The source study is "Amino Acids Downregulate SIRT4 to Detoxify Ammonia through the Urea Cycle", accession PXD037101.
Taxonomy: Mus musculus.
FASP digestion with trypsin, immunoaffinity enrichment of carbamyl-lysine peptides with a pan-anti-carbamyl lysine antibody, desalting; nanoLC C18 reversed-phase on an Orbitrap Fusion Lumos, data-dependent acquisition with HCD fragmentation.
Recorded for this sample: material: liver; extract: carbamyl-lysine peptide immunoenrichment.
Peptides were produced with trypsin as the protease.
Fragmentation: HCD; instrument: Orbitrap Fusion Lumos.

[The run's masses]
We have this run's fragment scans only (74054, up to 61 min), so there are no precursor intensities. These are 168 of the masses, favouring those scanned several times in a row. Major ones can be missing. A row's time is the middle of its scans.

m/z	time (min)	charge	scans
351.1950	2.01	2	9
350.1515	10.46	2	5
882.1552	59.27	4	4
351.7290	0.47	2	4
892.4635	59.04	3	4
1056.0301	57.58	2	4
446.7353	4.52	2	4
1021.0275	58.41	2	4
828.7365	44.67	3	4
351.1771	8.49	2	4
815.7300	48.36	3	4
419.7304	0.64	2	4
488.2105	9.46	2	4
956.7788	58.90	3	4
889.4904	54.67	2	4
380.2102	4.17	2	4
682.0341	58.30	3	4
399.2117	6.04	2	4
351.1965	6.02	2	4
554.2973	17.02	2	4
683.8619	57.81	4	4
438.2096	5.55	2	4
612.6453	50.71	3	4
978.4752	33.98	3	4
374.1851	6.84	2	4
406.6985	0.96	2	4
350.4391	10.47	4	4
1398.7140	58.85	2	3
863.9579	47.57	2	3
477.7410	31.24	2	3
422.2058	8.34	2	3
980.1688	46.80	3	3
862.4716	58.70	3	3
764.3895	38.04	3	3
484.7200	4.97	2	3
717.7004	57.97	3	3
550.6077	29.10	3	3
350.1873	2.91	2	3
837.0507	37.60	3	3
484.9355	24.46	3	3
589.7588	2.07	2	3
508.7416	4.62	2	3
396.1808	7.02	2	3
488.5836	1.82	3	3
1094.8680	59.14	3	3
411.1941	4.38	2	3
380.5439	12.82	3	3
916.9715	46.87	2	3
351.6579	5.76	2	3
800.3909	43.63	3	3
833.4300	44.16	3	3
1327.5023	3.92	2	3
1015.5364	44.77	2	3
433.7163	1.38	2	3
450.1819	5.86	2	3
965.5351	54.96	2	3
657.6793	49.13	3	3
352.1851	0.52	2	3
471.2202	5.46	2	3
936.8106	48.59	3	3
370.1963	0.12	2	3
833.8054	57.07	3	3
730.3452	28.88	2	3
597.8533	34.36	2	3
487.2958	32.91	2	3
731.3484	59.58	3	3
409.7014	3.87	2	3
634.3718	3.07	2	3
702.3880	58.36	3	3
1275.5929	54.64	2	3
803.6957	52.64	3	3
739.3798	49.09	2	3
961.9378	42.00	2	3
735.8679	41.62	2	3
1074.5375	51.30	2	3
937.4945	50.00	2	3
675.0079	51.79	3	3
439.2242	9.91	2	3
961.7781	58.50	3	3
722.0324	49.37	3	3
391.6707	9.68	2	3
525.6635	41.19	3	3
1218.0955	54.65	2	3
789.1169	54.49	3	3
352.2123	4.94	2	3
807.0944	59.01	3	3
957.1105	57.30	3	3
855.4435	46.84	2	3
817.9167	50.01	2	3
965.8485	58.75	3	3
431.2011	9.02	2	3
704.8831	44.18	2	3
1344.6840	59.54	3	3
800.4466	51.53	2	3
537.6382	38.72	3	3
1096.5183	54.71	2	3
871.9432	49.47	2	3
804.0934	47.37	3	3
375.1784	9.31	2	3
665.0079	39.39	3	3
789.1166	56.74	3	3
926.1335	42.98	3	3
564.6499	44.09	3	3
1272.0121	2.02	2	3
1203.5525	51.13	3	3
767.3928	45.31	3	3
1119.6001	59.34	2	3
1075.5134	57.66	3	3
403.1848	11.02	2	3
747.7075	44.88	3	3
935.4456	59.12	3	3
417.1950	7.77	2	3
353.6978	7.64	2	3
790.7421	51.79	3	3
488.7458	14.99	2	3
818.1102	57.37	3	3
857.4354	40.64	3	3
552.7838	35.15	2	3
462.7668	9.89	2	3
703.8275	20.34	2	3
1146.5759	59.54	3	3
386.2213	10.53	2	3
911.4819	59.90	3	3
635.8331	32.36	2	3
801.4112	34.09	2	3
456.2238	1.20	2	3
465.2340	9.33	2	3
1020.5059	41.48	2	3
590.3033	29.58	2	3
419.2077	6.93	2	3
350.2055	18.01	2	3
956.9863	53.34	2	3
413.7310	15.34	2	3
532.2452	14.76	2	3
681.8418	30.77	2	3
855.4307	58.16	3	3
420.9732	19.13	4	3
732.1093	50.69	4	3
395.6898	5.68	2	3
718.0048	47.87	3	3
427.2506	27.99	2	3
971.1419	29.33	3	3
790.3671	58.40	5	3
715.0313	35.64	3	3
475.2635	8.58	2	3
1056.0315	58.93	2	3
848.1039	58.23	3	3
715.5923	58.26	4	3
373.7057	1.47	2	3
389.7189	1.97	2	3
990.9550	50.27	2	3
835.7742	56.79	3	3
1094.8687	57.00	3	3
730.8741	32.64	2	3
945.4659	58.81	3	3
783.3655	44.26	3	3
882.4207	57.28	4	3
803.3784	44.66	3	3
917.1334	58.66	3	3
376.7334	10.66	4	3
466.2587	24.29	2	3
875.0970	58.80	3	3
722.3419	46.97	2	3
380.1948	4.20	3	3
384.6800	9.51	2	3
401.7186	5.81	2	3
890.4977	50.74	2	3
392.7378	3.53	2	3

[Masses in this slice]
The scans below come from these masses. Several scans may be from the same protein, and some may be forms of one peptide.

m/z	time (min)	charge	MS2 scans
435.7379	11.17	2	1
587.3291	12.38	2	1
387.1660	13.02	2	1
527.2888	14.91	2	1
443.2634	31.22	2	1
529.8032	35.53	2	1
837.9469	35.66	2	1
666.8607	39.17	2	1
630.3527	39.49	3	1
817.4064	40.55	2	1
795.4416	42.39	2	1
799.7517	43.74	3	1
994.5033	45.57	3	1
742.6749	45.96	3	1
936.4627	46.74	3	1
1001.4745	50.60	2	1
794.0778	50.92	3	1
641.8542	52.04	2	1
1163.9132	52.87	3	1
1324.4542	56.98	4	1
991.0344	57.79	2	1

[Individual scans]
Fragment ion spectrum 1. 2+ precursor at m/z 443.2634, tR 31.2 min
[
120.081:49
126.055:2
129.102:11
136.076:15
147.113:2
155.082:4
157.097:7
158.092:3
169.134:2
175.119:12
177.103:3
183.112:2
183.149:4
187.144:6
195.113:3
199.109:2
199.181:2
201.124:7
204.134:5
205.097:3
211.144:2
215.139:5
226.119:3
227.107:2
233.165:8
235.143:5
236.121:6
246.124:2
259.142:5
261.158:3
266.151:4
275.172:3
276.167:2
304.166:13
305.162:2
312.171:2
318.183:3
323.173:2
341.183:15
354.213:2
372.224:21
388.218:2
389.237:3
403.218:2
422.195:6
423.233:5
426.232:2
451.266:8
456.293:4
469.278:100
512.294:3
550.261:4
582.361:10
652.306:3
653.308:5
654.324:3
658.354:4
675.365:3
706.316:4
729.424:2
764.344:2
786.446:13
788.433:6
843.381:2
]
Peak labels: y1 +K 147.113; y2 +G 204.134; y3 +A 275.172; y4 +P 372.224; y5 +P 469.278; y5++ 235.143; y6 +L 582.361; y7 +F 729.424; y8 +G 786.446; b2 +VG 157.097; b3 +F 304.166; y4-H2O 354.213; a2 129.102; a3 276.167; int(GF-CO) 177.103; int(LP-CO) 183.149; int(PP) 195.113; int(GF) 205.097; int(LP) 211.144; int(PAG) 226.119; int(FL-CO) 233.165; int(FL) 261.158; int(PPA) 266.151; int(GFL) 318.183; int(PPAG) 323.173; immonium F 120.081
Best hit: VGFLPPAGK
Certainty: 0.99
Other possibilities: none close
From: Acylamino-acid-releasing enzyme (Apeh, Q8R146)

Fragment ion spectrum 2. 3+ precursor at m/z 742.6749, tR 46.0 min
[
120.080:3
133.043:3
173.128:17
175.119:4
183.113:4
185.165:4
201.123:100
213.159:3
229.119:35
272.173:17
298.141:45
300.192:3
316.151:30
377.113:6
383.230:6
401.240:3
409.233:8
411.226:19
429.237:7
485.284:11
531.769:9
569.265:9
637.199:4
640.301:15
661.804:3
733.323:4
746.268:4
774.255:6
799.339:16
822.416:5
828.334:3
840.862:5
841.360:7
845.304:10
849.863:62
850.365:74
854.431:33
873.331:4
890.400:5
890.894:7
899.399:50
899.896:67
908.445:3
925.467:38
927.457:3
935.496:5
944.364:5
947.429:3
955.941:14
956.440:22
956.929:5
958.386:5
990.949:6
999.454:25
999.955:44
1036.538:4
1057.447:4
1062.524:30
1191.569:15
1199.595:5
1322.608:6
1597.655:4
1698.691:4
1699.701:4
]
Peak labels: y1 +R 175.119; y2 +P 272.173; y3 +H 409.233; y4 +C[+57.0215] 569.265; y5 +A 640.301; y7 +LT 854.431; y8 +A 925.467; y9 +H 1062.524; y9++ 531.769; y10 +E 1191.569; y11 +M 1322.608; y11++ 661.804; y13 +DC[+57.0215] 1597.655; y13++ 799.339; y14++ +T 849.863; y15++ +V 899.399; y16++ +L 955.941; y17++ +S 999.454; b2 +DL 229.119; b3 +S 316.151; b4 +L 429.237; y8-NH3 908.445; y12-NH3++ 733.323; y14-H2O++ 840.862; y14-NH3++ 841.360; y15-H2O++ 890.400; y15-NH3++ 890.894; y16-NH3++ 947.429; y17-NH3++ 990.949; b3-H2O 298.141; b4-H2O 411.226; a2 201.123; a4 401.240; int(LV-CO) 185.165; int(LV) 213.159; int(SLV) 300.192; int(TDC[+57.0215]) 377.113; immonium C(cam) 133.043; y14++ isotope 850.365; y15++ isotope 899.896; y16++ isotope 956.440; y17++ isotope 999.955
Best hit: DLSLVTDC[+57.0215]MEHALTAC[+57.0215]HPR
Certainty: 0.99
Other possibilities: none close
From: a variant or close relative of Retinol dehydrogenase 7 (Rdh7, O88451)

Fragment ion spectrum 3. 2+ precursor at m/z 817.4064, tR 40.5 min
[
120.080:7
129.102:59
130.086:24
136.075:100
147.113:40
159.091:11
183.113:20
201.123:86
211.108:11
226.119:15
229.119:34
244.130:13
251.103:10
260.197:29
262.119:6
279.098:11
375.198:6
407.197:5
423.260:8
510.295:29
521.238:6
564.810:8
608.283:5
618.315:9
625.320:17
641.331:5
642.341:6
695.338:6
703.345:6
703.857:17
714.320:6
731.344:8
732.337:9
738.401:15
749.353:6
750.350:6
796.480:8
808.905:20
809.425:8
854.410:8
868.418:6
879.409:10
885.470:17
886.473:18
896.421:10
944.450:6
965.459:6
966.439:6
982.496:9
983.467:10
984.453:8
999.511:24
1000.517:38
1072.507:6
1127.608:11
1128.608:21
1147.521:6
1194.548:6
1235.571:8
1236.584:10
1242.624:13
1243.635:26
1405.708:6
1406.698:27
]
Peak labels: y1 +K 147.113; y2 +I 260.197; y3 +Y 423.260; y4 +S 510.295; y5 +D 625.320; y6 +L 738.401; y7 +F 885.470; y8 +N 999.511; y9 +K 1127.608; y10 +D 1242.624; y11 +Y 1405.708; y11++ 703.345; b2 +EV 229.119; b6 749.353; b7 +F 896.421; y1-H2O 129.102; y1-NH3 130.086; y5-NH3 608.283; y8-NH3 982.496; b2-H2O 211.108; b6-H2O 731.344; b10-NH3 1194.548; a2 201.123; a7 868.418; parent-NH3++ 808.905; int(DK) 244.130; int(SY) 251.103; int(NF) 262.119; int(YD) 279.098; int(YDKN) 521.238; immonium F 120.080; immonium Y 136.075; y7 isotope 886.473
Best hit: EVYDKNFLDSYIK
Certainty: 0.99
Other possibilities: none close
From: Retinol dehydrogenase 7 (Rdh7, O88451)

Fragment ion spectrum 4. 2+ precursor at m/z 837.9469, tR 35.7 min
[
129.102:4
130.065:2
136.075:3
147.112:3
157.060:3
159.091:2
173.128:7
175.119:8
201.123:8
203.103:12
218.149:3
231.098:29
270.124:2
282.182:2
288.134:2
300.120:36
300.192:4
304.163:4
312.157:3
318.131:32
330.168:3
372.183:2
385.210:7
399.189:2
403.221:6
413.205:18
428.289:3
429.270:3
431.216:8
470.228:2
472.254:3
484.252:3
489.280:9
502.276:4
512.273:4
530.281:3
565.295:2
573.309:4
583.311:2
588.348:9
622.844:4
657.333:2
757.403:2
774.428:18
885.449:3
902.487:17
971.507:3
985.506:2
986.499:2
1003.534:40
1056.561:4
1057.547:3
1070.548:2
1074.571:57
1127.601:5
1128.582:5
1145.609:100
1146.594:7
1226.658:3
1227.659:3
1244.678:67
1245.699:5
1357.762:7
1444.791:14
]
Peak labels: y1 +R 175.119; y2 +E 304.163; y3 +K[+57.0215] 489.280; y4 +V 588.348; y5 +W 774.428; y6 +Q 902.487; y7 +T 1003.534; y7++ 502.276; y8 +A 1074.571; y9 +A 1145.609; y9++ 573.309; y10 +V 1244.678; y10++ 622.844; y11 +I 1357.762; y12 +S 1444.791; b2 +TE 231.098; b3 +S 318.131; b4 +I 431.216; b5 +V 530.281; y3-NH3 472.254; y5-NH3 757.403; y7-NH3 986.499; y8-H2O 1056.561; y8-NH3 1057.547; y9-H2O 1127.601; y9-NH3 1128.582; y10-H2O 1226.658; y10-NH3 1227.659; b3-H2O 300.120; b4-H2O 413.205; b5-H2O 512.273; b6-H2O 583.311; a2 203.103; a4 403.221; int(SI-CO) 173.128; int(SI) 201.123; int(SIV-H2O) 282.182; int(SIV) 300.192; int(ESI-H2O) 312.157; int(ESI) 330.168; immonium W 159.091
Best hit: TESIVAATQWVK[+57.0215]ER
Certainty: 0.75
Other possibilities: anything else (prob. 0.25)
From: Retinol dehydrogenase 7 (Rdh7, O88451) (or a close relative), if the peptide is right

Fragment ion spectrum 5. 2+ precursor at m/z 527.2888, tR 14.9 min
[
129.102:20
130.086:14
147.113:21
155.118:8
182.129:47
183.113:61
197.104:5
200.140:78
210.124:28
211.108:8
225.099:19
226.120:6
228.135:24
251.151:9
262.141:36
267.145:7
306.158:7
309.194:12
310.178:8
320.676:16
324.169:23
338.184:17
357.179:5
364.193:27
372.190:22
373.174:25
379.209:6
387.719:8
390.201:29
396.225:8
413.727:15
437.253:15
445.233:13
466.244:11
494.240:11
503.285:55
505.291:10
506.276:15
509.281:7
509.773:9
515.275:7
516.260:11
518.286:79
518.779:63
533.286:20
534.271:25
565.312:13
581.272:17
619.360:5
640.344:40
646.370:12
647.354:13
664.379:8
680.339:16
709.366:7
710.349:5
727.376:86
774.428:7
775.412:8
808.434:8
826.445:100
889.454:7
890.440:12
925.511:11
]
Peak labels: y1 +K 147.113; y2 +D 262.141; y3 +Q 390.201; y4 +L 503.285; y5 +H 640.344; y5++ 320.676; y6 +S 727.376; y6++ 364.193; y7 +V 826.445; y7++ 413.727; y8 +V 925.511; b2 +QV 228.135; b6 664.379; y1-H2O 129.102; y1-NH3 130.086; y3-H2O 372.190; y3-NH3 373.174; y6-H2O 709.366; y6-NH3 710.349; y7-H2O 808.434; b2-H2O 210.124; b2-NH3 211.108; b3-H2O 309.194; b3-NH3 310.178; b4-H2O 396.225; b5-H2O 533.286; b5-NH3 534.271; b5-H2O++ 267.145; b6-H2O 646.370; b6-NH3 647.354; b7-H2O 774.428; b7-NH3 775.412; b7-H2O++ 387.719; b8-H2O 889.454; b8-NH3 890.440; b8-H2O++ 445.233; a2 200.140; parent-H2O++ 518.286; parent-NH3++ 518.779; int(SH-CO) 197.104; int(SH) 225.099; int(HL) 251.151; int(VSH-H2O) 306.158; int(VSH) 324.169; int(SHL) 338.184; int(LQD) 357.179; int(HLQ) 379.209; int(VSHL) 437.253; int(SHLQ) 466.244; int(HLQD) 494.240
Best hit: QVVSHLQDK
Certainty: 0.99
Other possibilities: none close
From: Retinol dehydrogenase 7 (Rdh7, O88451) (or a close relative)

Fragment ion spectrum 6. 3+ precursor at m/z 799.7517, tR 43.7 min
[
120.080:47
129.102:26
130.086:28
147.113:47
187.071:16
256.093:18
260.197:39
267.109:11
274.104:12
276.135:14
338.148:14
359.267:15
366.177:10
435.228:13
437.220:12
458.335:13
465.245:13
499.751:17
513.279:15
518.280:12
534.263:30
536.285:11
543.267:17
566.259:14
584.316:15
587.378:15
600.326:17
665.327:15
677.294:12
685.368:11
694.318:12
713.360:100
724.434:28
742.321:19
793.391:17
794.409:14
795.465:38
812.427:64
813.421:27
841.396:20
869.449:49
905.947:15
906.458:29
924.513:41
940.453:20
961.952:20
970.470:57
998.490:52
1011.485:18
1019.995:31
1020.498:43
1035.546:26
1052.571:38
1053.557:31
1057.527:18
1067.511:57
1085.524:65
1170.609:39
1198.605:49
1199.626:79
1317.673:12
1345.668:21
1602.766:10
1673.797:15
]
Peak labels: y1 +K 147.113; y2 +L 260.197; y3 +V 359.267; y4 +V 458.335; y5 +E 587.378; y6 +H 724.434; y7 +A 795.465; y8 +E 924.513; y9 +Q 1052.571; y10 +F 1199.626; y10++ 600.326; b4 513.279; b5 +A 584.316; b6 +E 713.360; b7 +V 812.427; b8 +G 869.449; b8++ 435.228; b9 +E 998.490; b9++ 499.751; b10 +S 1085.524; b10++ 543.267; b11 +L 1198.605; b12 +F 1345.668; b14 +QE 1602.766; b15 +A 1673.797; b16++ +H 905.947; b17++ +E 970.470; b18++ +V 1019.995; y1-H2O 129.102; y1-NH3 130.086; y9-NH3 1035.546; y9-NH3++ 518.280; b7-H2O 794.409; b10-H2O 1067.511; b10-H2O++ 534.263; b14-NH3++ 793.391; b17-NH3++ 961.952; b18-NH3++ 1011.485; a6 685.368; a10 1057.527; a11 1170.609; a12 1317.673; int(GE) 187.071; int(GES-H2O) 256.093; int(HE) 267.109; int(GES) 274.104; int(FQ) 276.135; int(EAH) 338.148; int(HEV) 366.177; int(HEVV) 465.245; immonium F 120.080; b18++ isotope 1020.498
Best hit: QRVEAEVGESLFQEAHEVVLK
Certainty: 0.98
Other possibilities: none close
From: Glutathione S-transferase theta-3 (Gstt3, Q99L20)

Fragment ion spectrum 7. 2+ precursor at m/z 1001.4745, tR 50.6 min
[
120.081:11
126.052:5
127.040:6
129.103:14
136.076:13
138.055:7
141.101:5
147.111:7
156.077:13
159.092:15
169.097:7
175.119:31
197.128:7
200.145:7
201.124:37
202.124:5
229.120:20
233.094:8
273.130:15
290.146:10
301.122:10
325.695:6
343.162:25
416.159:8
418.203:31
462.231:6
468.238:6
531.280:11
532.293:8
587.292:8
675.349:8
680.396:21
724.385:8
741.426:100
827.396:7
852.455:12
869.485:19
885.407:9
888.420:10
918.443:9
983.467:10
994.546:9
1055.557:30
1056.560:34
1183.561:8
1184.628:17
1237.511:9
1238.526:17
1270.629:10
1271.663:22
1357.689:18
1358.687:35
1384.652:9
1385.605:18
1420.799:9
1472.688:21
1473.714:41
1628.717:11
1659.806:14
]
Peak labels: y1 +R 175.119; y2 +D 290.146; y3 +Q 418.203; y4 +I 531.280; y6 +PL 741.426; y7 +Q 869.485; y8 +W 1055.557; y9 +Q[+0.9840] 1184.628; y10 +S 1271.663; y11 +S 1358.687; y12 +D 1473.714; y13 +W 1659.806; b2 +DI 229.120; b3 +N 343.162; y6-NH3 724.385; y7-NH3 852.455; a2 201.124; int(NWD) 416.159; immonium W 159.092; y8 isotope 1056.560
Best hit: DINWDSSQ[+0.9840]WQPLIQDR
Certainty: 0.80
Other possibilities: DINWDSSQWQPLIQDR isolated at M+1 (prob. 0.05); anything else (prob. 0.15)
Deamidation and a 13C precursor both add about 1 Da.
From: Regulator of nonsense transcripts 1 (Upf1, Q9EPU0)

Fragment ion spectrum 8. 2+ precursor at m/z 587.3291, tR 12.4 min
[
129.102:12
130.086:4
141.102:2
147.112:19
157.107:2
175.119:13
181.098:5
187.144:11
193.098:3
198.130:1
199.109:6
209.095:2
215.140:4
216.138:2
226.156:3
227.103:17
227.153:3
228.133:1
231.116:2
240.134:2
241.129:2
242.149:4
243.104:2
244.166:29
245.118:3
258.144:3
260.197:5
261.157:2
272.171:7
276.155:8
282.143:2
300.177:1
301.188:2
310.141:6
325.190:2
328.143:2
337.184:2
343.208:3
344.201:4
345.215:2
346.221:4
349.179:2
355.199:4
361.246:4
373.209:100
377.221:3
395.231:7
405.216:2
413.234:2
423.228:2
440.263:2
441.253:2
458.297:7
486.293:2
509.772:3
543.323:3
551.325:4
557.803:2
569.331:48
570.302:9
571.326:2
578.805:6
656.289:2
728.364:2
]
Peak labels: -
Best hit: no reliable match

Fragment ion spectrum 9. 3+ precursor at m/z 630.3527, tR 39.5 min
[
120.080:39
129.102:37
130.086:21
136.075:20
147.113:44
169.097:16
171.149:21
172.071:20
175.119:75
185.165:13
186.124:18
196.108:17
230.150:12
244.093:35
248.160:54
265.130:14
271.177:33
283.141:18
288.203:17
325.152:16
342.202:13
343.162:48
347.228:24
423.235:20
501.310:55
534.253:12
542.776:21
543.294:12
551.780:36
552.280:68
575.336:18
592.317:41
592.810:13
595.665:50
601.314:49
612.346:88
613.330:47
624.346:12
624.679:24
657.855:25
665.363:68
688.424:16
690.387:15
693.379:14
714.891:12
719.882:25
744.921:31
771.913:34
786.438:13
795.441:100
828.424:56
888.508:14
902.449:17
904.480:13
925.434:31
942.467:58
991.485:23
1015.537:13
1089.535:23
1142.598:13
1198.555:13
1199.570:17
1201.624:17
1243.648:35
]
Peak labels: y1 +K 147.113; y2 +T 248.160; y3 +V 347.228; y5 +LD 575.336; y6 +I 688.424; y13++ 744.921; y14++ +T 795.441; b9++ 551.780; b10 +V 1201.624; b10++ 601.314; b11++ +I 657.855; b13++ +LD 771.913; y1-H2O 129.102; y1-NH3 130.086; y2-H2O 230.150; y14-H2O++ 786.438; b2-NH3 283.141; b9-H2O++ 542.776; b10-H2O++ 592.317; b10-NH3++ 592.810; parent-H2O+++ 624.346; parent-NH3+++ 624.679; int(ILD) 342.202
Best hit: NK[+57.0215]TSDRLETVILDVTK
Certainty: 0.55
Other possibilities: [+57.0215]-NKTSDRLETVILDVTK (prob. 0.30)
Same sequence; the site is what is uncertain.
From: Retinol dehydrogenase 7 (Rdh7, O88451) (or a close relative)

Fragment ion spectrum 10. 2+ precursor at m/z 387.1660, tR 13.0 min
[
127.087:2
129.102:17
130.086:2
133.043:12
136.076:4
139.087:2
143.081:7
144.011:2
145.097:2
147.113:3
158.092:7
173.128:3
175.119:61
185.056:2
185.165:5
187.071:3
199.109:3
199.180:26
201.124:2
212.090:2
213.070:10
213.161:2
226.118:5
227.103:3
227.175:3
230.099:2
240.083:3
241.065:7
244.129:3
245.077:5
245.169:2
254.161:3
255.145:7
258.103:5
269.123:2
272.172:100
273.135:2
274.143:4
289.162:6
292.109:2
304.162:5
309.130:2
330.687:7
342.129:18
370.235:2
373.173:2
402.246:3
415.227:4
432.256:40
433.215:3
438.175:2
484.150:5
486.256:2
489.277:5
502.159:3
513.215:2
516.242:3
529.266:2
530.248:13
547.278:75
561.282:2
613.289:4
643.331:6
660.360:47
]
Peak labels: -
Best hit: unidentified

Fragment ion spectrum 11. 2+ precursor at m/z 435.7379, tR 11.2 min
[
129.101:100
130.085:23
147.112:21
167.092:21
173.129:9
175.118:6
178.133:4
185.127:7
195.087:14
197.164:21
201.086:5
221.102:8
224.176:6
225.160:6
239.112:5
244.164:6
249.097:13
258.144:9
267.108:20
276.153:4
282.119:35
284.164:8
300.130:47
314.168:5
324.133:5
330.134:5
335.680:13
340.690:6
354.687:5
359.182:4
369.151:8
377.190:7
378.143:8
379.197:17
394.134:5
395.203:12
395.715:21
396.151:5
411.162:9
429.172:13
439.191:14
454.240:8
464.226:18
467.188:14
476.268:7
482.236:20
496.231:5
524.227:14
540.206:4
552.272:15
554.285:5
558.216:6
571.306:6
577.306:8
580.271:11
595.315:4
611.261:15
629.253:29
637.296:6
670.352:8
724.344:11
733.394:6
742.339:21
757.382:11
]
Peak labels: y1 +K 147.112; y2 +E 276.153; y4 +SI 476.268; y5 +H[+57.0215] 670.352; y5++ 335.680; y6 +S 757.382; y6++ 379.197; b3 +LSH[+57.0215] 395.203; b4 +S 482.236; b5 +I 595.315; y1-H2O 129.101; y1-NH3 130.085; y2-H2O 258.144; b3-H2O 377.190; b4-H2O 464.226; b5-H2O 577.306; a2 173.129; a4 454.240; int(SH[+57.0215]S) 369.151
Best hit: LSH[+57.0215]SIEK
Certainty: 0.90
Other possibilities: none close
From: Retinol dehydrogenase 7 (Rdh7, O88451)

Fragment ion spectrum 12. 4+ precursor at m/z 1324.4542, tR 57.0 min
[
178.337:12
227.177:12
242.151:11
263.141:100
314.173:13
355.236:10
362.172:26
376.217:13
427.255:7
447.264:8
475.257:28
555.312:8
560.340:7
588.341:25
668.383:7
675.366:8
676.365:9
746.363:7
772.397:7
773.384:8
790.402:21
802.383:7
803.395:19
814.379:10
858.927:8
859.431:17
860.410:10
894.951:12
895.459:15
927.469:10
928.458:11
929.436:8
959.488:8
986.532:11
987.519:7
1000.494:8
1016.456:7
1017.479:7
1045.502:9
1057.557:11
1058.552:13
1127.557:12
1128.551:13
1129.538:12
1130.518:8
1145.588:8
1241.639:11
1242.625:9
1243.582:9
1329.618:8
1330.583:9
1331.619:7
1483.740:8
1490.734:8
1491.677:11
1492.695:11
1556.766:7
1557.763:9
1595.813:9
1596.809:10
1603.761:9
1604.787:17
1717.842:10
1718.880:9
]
Peak labels: -
Best hit: none found

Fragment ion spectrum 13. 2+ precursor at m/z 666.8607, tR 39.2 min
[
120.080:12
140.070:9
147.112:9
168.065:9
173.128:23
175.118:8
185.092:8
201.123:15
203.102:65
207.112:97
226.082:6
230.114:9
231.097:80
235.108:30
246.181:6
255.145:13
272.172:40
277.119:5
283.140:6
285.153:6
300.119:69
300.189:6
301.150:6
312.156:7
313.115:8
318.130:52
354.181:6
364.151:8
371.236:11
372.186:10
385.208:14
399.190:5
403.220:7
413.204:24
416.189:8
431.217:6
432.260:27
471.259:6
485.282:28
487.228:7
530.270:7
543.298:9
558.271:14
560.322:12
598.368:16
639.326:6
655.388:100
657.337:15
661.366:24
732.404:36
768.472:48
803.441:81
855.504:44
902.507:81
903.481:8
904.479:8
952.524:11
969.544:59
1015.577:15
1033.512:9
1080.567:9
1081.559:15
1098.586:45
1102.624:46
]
Peak labels: y1 +K 147.112; y2 +V 246.181; y3 +W 432.260; y4 +Q 560.322; y5 +T 661.366; y6 +A 732.404; y7 +A 803.441; y8 +V 902.507; y10 +SI 1102.624; b2 +TE 231.097; b3 +S 318.130; b4 +I 431.217; y4-NH3 543.298; b3-H2O 300.119; b4-H2O 413.204; a2 203.102; a4 403.220; int(SI-CO) 173.128; int(SI) 201.123; int(TQ) 230.114; int(ATQ-H2O) 283.140; int(SIV) 300.189; int(ATQ) 301.150; int(AATQ) 372.186; int(ATQW) 487.228
Best hit: TESIVAATQWVK
Certainty: 0.99
Other possibilities: none close
From: Retinol dehydrogenase 7 (Rdh7, O88451) (or a close relative)
Further peaks fit a co-eluting peptide: SFENSLGINVPR (2+, m/z 666.85): y1 175.118; b2 235.108; y2 272.172; b3 364.151; y4 485.282; y5 598.368; y6 655.388; y7 768.472; y8 855.504; y9 969.544; y10 1098.586

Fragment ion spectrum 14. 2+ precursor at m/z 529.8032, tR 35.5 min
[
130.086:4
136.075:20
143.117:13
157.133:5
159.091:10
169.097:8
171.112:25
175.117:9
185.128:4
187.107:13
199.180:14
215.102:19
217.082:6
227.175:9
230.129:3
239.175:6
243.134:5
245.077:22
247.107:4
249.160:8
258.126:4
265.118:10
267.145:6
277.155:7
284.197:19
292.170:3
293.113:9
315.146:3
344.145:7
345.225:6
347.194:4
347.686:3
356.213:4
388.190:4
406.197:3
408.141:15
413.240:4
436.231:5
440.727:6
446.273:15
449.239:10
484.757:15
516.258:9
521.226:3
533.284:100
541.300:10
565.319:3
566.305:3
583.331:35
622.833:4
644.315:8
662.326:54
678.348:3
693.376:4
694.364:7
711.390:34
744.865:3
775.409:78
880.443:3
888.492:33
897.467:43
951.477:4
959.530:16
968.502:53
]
Peak labels: y1 +R 175.117; y4 +GGF 436.231; y5 +P 533.284; y5++ 267.145; y6 +E 662.326; y7 +I 775.409; y8 +I 888.492; y9 +A 959.530; b2 +VA 171.112; b3 +I 284.197; y5-NH3 516.258; y6-H2O 644.315; a2 143.117; int(AI-CO) 157.133; int(AI) 185.128; int(II-CO) 199.180; int(II) 227.175; int(IE) 243.134
Best hit: VAIIEPGGFR
Certainty: 0.99
Other possibilities: none close
From: Retinol dehydrogenase 7 (Rdh7, O88451)
Further peaks fit a co-eluting peptide: VDEYLAWQHTGLR (3+, m/z 529.94): b2 215.102; b3 344.145; y3 345.225; y4 446.273; y5 583.331; y6 711.390; y7 897.467; y8 968.502

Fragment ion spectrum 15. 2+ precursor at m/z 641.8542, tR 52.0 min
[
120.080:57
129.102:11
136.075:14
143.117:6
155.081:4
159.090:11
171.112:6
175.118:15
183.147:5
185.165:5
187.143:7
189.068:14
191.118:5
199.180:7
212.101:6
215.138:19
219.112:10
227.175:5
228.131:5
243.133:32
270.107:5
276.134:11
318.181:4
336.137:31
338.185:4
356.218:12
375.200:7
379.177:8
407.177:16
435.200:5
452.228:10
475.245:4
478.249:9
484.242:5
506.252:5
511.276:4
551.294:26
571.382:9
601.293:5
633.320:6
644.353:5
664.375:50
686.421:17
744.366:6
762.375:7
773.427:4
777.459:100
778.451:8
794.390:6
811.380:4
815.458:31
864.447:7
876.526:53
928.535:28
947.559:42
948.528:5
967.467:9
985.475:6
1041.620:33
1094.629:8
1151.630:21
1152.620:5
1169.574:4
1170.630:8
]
Peak labels: y1 +R 175.118; y2 +Y 338.185; y3 +N 452.228; y4 +V 551.294; y5 +L 664.375; y6 +L 777.459; y7 +V 876.526; y8 +A 947.559; y9 +F 1094.629; b2 +MG 189.068; b3 +F 336.137; b4 +A 407.177; b5 +V 506.252; y3-NH3 435.200; a4 379.177; a5 478.249; int(AV-CO) 143.117; int(AV) 171.112; int(FA-CO) 191.118; int(LL-CO) 199.180; int(FA) 219.112; int(LL) 227.175; int(GFA) 276.134; int(FAV) 318.181; int(GFAV) 375.200; immonium F 120.080; immonium Y 136.075
Best hit: MGFAVLLVNYR
Certainty: 0.99
Other possibilities: none close
From: Acylamino-acid-releasing enzyme (Apeh, Q8R146)

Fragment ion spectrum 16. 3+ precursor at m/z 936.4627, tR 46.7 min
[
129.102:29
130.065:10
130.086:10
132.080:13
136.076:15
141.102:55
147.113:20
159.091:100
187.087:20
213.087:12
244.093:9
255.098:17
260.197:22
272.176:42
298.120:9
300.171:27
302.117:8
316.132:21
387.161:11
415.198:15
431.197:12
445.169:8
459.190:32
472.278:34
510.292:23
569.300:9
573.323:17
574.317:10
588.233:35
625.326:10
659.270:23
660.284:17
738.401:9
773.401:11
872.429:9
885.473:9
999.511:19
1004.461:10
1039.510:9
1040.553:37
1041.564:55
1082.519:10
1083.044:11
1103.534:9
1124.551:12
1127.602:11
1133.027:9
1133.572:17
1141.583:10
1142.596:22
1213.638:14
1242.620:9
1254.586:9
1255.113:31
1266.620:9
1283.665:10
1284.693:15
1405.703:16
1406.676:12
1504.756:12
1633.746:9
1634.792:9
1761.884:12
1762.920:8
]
Relative to scan 3, this peptide measures about 1173.57 Da heavier. Recurring here: scan 3's y4, y5, y6, y7, y8, y9, y10 and y11.
Peak labels: y1 +K 147.113; y2 +I 260.197; y4 +SY 510.292; y5 +D 625.326; y6 +L 738.401; y7 +F 885.473; y8 +N 999.511; y9 +K 1127.602; y10 +D 1242.620; y11 +Y 1405.703; y12 +V 1504.756; y14 +KE 1761.884; y21++ 1254.586; b2 +LW 300.171; b3 +D 415.198; y1-H2O 129.102; y1-NH3 130.086; y19-NH3++ 1124.551; b18-H2O++ 1083.044; a2 272.176; immonium Y 136.076; immonium W 159.091
Best hit: LWDQTSSEVKEVYDKNFLDSYIK
Certainty: 0.99
Other possibilities: none close
From: Retinol dehydrogenase 7 (Rdh7, O88451)

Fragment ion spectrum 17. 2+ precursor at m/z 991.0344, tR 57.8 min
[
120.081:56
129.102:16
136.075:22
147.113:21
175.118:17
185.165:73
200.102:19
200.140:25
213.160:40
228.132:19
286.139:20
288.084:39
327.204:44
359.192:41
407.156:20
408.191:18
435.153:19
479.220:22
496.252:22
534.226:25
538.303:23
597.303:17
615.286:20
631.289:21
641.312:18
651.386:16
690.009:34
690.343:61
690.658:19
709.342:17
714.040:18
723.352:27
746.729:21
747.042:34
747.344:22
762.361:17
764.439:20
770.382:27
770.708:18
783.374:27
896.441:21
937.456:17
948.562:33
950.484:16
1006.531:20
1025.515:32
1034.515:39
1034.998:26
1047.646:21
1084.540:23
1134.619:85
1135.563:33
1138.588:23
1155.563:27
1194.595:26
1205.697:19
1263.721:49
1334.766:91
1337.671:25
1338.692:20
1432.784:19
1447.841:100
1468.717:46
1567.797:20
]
Peak labels: y1 +R 175.118; y4 +YLS 538.303; y5 +L 651.386; y9 1047.646; y11 +ES 1263.721; y12 +A 1334.766; y13 +L 1447.841; b3 +DGD 288.084; b4 +F 435.153; b5 +V 534.226; a4 407.156; immonium F 120.081; immonium Y 136.075
Best hit: DGDFVLAESVAILLYLSR
Certainty: 0.99
Other possibilities: none close
From: Glutathione S-transferase theta-3 (Gstt3, Q99L20)

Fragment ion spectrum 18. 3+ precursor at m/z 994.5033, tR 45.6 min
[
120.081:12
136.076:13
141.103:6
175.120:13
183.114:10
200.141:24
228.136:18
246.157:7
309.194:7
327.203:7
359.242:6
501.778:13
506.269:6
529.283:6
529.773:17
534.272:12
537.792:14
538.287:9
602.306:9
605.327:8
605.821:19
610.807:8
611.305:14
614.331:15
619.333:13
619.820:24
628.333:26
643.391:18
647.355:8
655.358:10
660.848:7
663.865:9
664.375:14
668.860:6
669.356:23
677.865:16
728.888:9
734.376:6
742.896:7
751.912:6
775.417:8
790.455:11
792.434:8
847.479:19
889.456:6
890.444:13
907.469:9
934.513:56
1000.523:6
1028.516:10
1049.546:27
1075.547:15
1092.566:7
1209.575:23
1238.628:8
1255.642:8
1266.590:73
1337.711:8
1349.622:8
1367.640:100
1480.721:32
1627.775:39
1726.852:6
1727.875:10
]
Peak labels: y1 +R 175.120; y2 +A 246.157; y3 +L 359.242; y6 +GNL 643.391; y7 +F 790.455; y8 +G 847.479; y9 +S 934.513; y10 +D 1049.546; y11 +C[+57.0215] 1209.575; y12 +G 1266.590; y13 +T 1367.640; y14 +I 1480.721; y15 +F 1627.775; y16 +V 1726.852; b2 +QV 228.136; b3 +V 327.203; b6 +SHL 664.375; b7 +Q 792.434; b8 +D 907.469; b9 +K[+57.0215] 1092.566; b10 +Y 1255.642; b10++ 628.333; b11++ +V 677.865; y13-H2O 1349.622; b3-H2O 309.194; b5-NH3 534.272; b6-NH3 647.355; b7-NH3 775.417; b8-H2O 889.456; b8-NH3 890.444; b9-NH3 1075.547; b9-H2O++ 537.792; b9-NH3++ 538.287; b10-NH3 1238.628; b10-NH3++ 619.820; b11-NH3 1337.711; b11-H2O++ 668.860; b11-NH3++ 669.356; a2 200.141; immonium F 120.081; immonium Y 136.076
Best hit: QVVSHLQDK[+57.0215]YVFITGC[+57.0215]DSGFGNLLAR
Certainty: 0.90
Other possibilities: none close
From: Retinol dehydrogenase 7 (Rdh7, O88451) (or a close relative)

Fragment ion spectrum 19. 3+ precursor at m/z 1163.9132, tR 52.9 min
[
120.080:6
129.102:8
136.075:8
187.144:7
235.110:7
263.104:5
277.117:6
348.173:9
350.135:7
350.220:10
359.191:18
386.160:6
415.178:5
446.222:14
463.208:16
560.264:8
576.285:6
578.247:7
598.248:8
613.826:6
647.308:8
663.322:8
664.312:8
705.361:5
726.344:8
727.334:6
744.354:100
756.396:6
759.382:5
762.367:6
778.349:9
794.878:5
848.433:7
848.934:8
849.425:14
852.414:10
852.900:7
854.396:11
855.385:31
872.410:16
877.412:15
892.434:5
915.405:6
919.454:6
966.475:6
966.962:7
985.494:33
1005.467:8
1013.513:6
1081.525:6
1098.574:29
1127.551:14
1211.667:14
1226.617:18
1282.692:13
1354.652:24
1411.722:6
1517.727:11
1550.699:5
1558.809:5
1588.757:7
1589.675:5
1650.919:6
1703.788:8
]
Peak labels: y3 +PDK 359.191; y4 +S 446.222; y5 +N 560.264; y6 +S 647.308; y7 +P 744.354; y8 +Q 872.410; y9 +L 985.494; y10 +L 1098.574; y11 +I 1211.667; y12 +A 1282.692; y13 +E 1411.722; y14 +F 1558.809; b3 +VLH 350.220; b7 756.396; b9 +QE 1013.513; b10 +N 1127.551; b11 +V 1226.617; b12 +Q 1354.652; b13 +Y 1517.727; b13++ 759.382; b14 +A 1588.757; b14++ 794.878; b15 +D 1703.788; b15++ 852.414; b17++ +LD 966.475; y1-H2O 129.102; y7-H2O 726.344; y7-NH3 727.334; y8-H2O 854.396; y8-NH3 855.385; int(DF) 263.104; int(FE) 277.117; int(YAD) 350.135; int(PSNSPD) 598.248; immonium F 120.080; immonium Y 136.075
Best hit: VLHPPPDQENVQYADLDFEAILLQPSNSPDK
Certainty: 0.99
Other possibilities: none close
From: Acylamino-acid-releasing enzyme (Apeh, Q8R146)

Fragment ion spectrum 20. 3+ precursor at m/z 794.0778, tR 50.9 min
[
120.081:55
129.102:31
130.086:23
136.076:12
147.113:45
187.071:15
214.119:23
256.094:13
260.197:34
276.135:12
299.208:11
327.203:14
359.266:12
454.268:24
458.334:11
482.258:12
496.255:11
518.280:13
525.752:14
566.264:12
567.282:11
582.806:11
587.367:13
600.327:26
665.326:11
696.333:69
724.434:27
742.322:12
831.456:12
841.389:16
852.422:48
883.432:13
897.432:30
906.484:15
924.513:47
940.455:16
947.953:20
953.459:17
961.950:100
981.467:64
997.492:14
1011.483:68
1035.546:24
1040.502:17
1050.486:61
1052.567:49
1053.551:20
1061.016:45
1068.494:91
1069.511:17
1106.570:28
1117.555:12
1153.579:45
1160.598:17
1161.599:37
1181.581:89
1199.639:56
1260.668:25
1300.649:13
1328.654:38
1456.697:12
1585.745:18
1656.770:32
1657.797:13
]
Compared with scan 6, this peptide measures about 17.02 Da lighter. The peaks in common include scan 6's y3, y4, y5, y6, y8, y9, y10 and y10++. Moved by the same mass: scan 6's b4 to 496.255, b5 to 567.282, b6 to 696.333, b8 to 852.422, b9 to 981.467.
Peak labels: y1 +K 147.113; y2 +L 260.197; y3 +V 359.266; y4 +V 458.334; y5 +E 587.367; y6 +H 724.434; y8 +EA 924.513; y9 +Q 1052.567; y10 +F 1199.639; y10++ 600.327; b4 496.255; b5 +A 567.282; b6 +E 696.333; b8 +VG 852.422; b9 +E 981.467; b10 +S 1068.494; b11 +L 1181.581; b12 +F 1328.654; b13 +Q 1456.697; b14 +E 1585.745; b15 +A 1656.770; b16++ +H 897.432; b17++ +E 961.950; b18++ +V 1011.483; b19++ +V 1061.016; b20++ +L 1117.555; y1-H2O 129.102; y1-NH3 130.086; y9-NH3 1035.546; y9-NH3++ 518.280; b10-H2O 1050.486; b10-H2O++ 525.752; a10 1040.502; a11 1153.579; a12 1300.649; int(GE) 187.071; int(FQ) 276.135; immonium F 120.081
Best hit: [-17.0265]-QRVEAEVGESLFQEAHEVVLK
Certainty: 0.99
Other possibilities: none close
From: Glutathione S-transferase theta-3 (Gstt3, Q99L20)

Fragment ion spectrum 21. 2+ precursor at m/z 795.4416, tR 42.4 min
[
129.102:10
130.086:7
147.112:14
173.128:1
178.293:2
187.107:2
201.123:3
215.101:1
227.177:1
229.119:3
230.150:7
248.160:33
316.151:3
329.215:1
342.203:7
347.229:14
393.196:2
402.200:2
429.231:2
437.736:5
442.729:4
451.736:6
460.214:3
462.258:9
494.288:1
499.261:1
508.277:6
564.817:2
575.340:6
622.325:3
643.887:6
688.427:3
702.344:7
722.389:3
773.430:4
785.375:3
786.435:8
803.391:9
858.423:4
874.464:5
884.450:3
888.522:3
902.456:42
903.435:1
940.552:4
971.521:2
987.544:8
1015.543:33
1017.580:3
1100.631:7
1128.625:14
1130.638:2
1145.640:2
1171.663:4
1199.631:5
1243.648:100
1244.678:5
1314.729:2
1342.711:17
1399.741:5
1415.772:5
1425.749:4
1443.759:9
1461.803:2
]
Peak labels: y1 +K 147.112; y2 +T 248.160; y3 +V 347.229; y4 +D 462.258; y5 +L 575.340; y6 +I 688.427; y9 +ETV 1017.580; y11++ +RL 643.887; b4 460.214; b6 +LE 702.344; b7 +T 803.391; b7++ 402.200; b8 +V 902.456; b8++ 451.736; b9 +I 1015.543; b9++ 508.277; b10 +L 1128.625; b10++ 564.817; b11 +D 1243.648; b11++ 622.325; b12 +V 1342.711; b13 +T 1443.759; b13++ 722.389; y1-H2O 129.102; y1-NH3 130.086; y2-H2O 230.150; y3-H2O 329.215; b7-H2O 785.375; b7-H2O++ 393.196; b8-H2O 884.450; b8-H2O++ 442.729; b9-H2O++ 499.261; b13-H2O 1425.749; a8 874.464; a9 987.544; a10 1100.631; a12 1314.729; a13 1415.772; parent-H2O++ 786.435; int(TV-CO) 173.128; int(DV-CO) 187.107; int(TV) 201.123; int(DV) 215.101; int(IL) 227.177; int(LD) 229.119; int(DVT) 316.151; int(ILD) 342.203
Best hit: TSDRLETVILDVTK
Certainty: 0.99
Other possibilities: none close
From: Retinol dehydrogenase 7 (Rdh7, O88451) (or a close relative)

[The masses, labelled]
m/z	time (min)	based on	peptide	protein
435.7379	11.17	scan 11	LSH[+57.0215]SIEK	Rdh7
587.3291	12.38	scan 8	not assigned	-
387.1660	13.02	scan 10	not assigned	-
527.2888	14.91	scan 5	QVVSHLQDK	Rdh7 (or a close relative)
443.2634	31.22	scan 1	VGFLPPAGK	Apeh
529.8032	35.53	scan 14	VAIIEPGGFR	Rdh7
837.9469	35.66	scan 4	TESIVAATQWVK[+57.0215]ER (uncertain)	Rdh7 (or a close relative), if the peptide is right
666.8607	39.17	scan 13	TESIVAATQWVK	Rdh7 (or a close relative)
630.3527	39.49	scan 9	NK[+57.0215]TSDRLETVILDVTK (site uncertain)	Rdh7 (or a close relative)
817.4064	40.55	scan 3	EVYDKNFLDSYIK	Rdh7
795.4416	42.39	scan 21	TSDRLETVILDVTK	Rdh7 (or a close relative)
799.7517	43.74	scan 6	QRVEAEVGESLFQEAHEVVLK	Gstt3
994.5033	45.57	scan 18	QVVSHLQDK[+57.0215]YVFITGC[+57.0215]DSGFGNLLAR	Rdh7 (or a close relative)
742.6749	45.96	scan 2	DLSLVTDC[+57.0215]MEHALTAC[+57.0215]HPR	a variant or close relative of Rdh7
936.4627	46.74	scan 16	LWDQTSSEVKEVYDKNFLDSYIK	Rdh7
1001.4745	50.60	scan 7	DINWDSSQ[+0.9840]WQPLIQDR (uncertain)	Upf1
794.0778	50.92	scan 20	[-17.0265]-QRVEAEVGESLFQEAHEVVLK	Gstt3
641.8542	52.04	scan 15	MGFAVLLVNYR	Apeh
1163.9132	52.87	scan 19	VLHPPPDQENVQYADLDFEAILLQPSNSPDK	Apeh
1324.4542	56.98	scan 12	not assigned	-
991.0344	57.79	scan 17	DGDFVLAESVAILLYLSR	Gstt3

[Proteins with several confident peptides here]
- Scans 1, 15 and 19: 3 peptides of Acylamino-acid-releasing enzyme (Apeh, Q8R146). These scans cover residues 435-443, 467-497 and 528-538 of its 732 residues.
- Scans 2, 3, 5, 9, 11, 13, 14, 16, 18 and 21: 10 peptides of Retinol dehydrogenase 7 (Rdh7, O88451) or of its close relatives. Scan 4 may belong here too.
- Scans 6, 17 and 20: 2 peptides of Glutathione S-transferase theta-3 (Gstt3, Q99L20). These scans cover residues 59-76 and 196-216 of its 241 residues.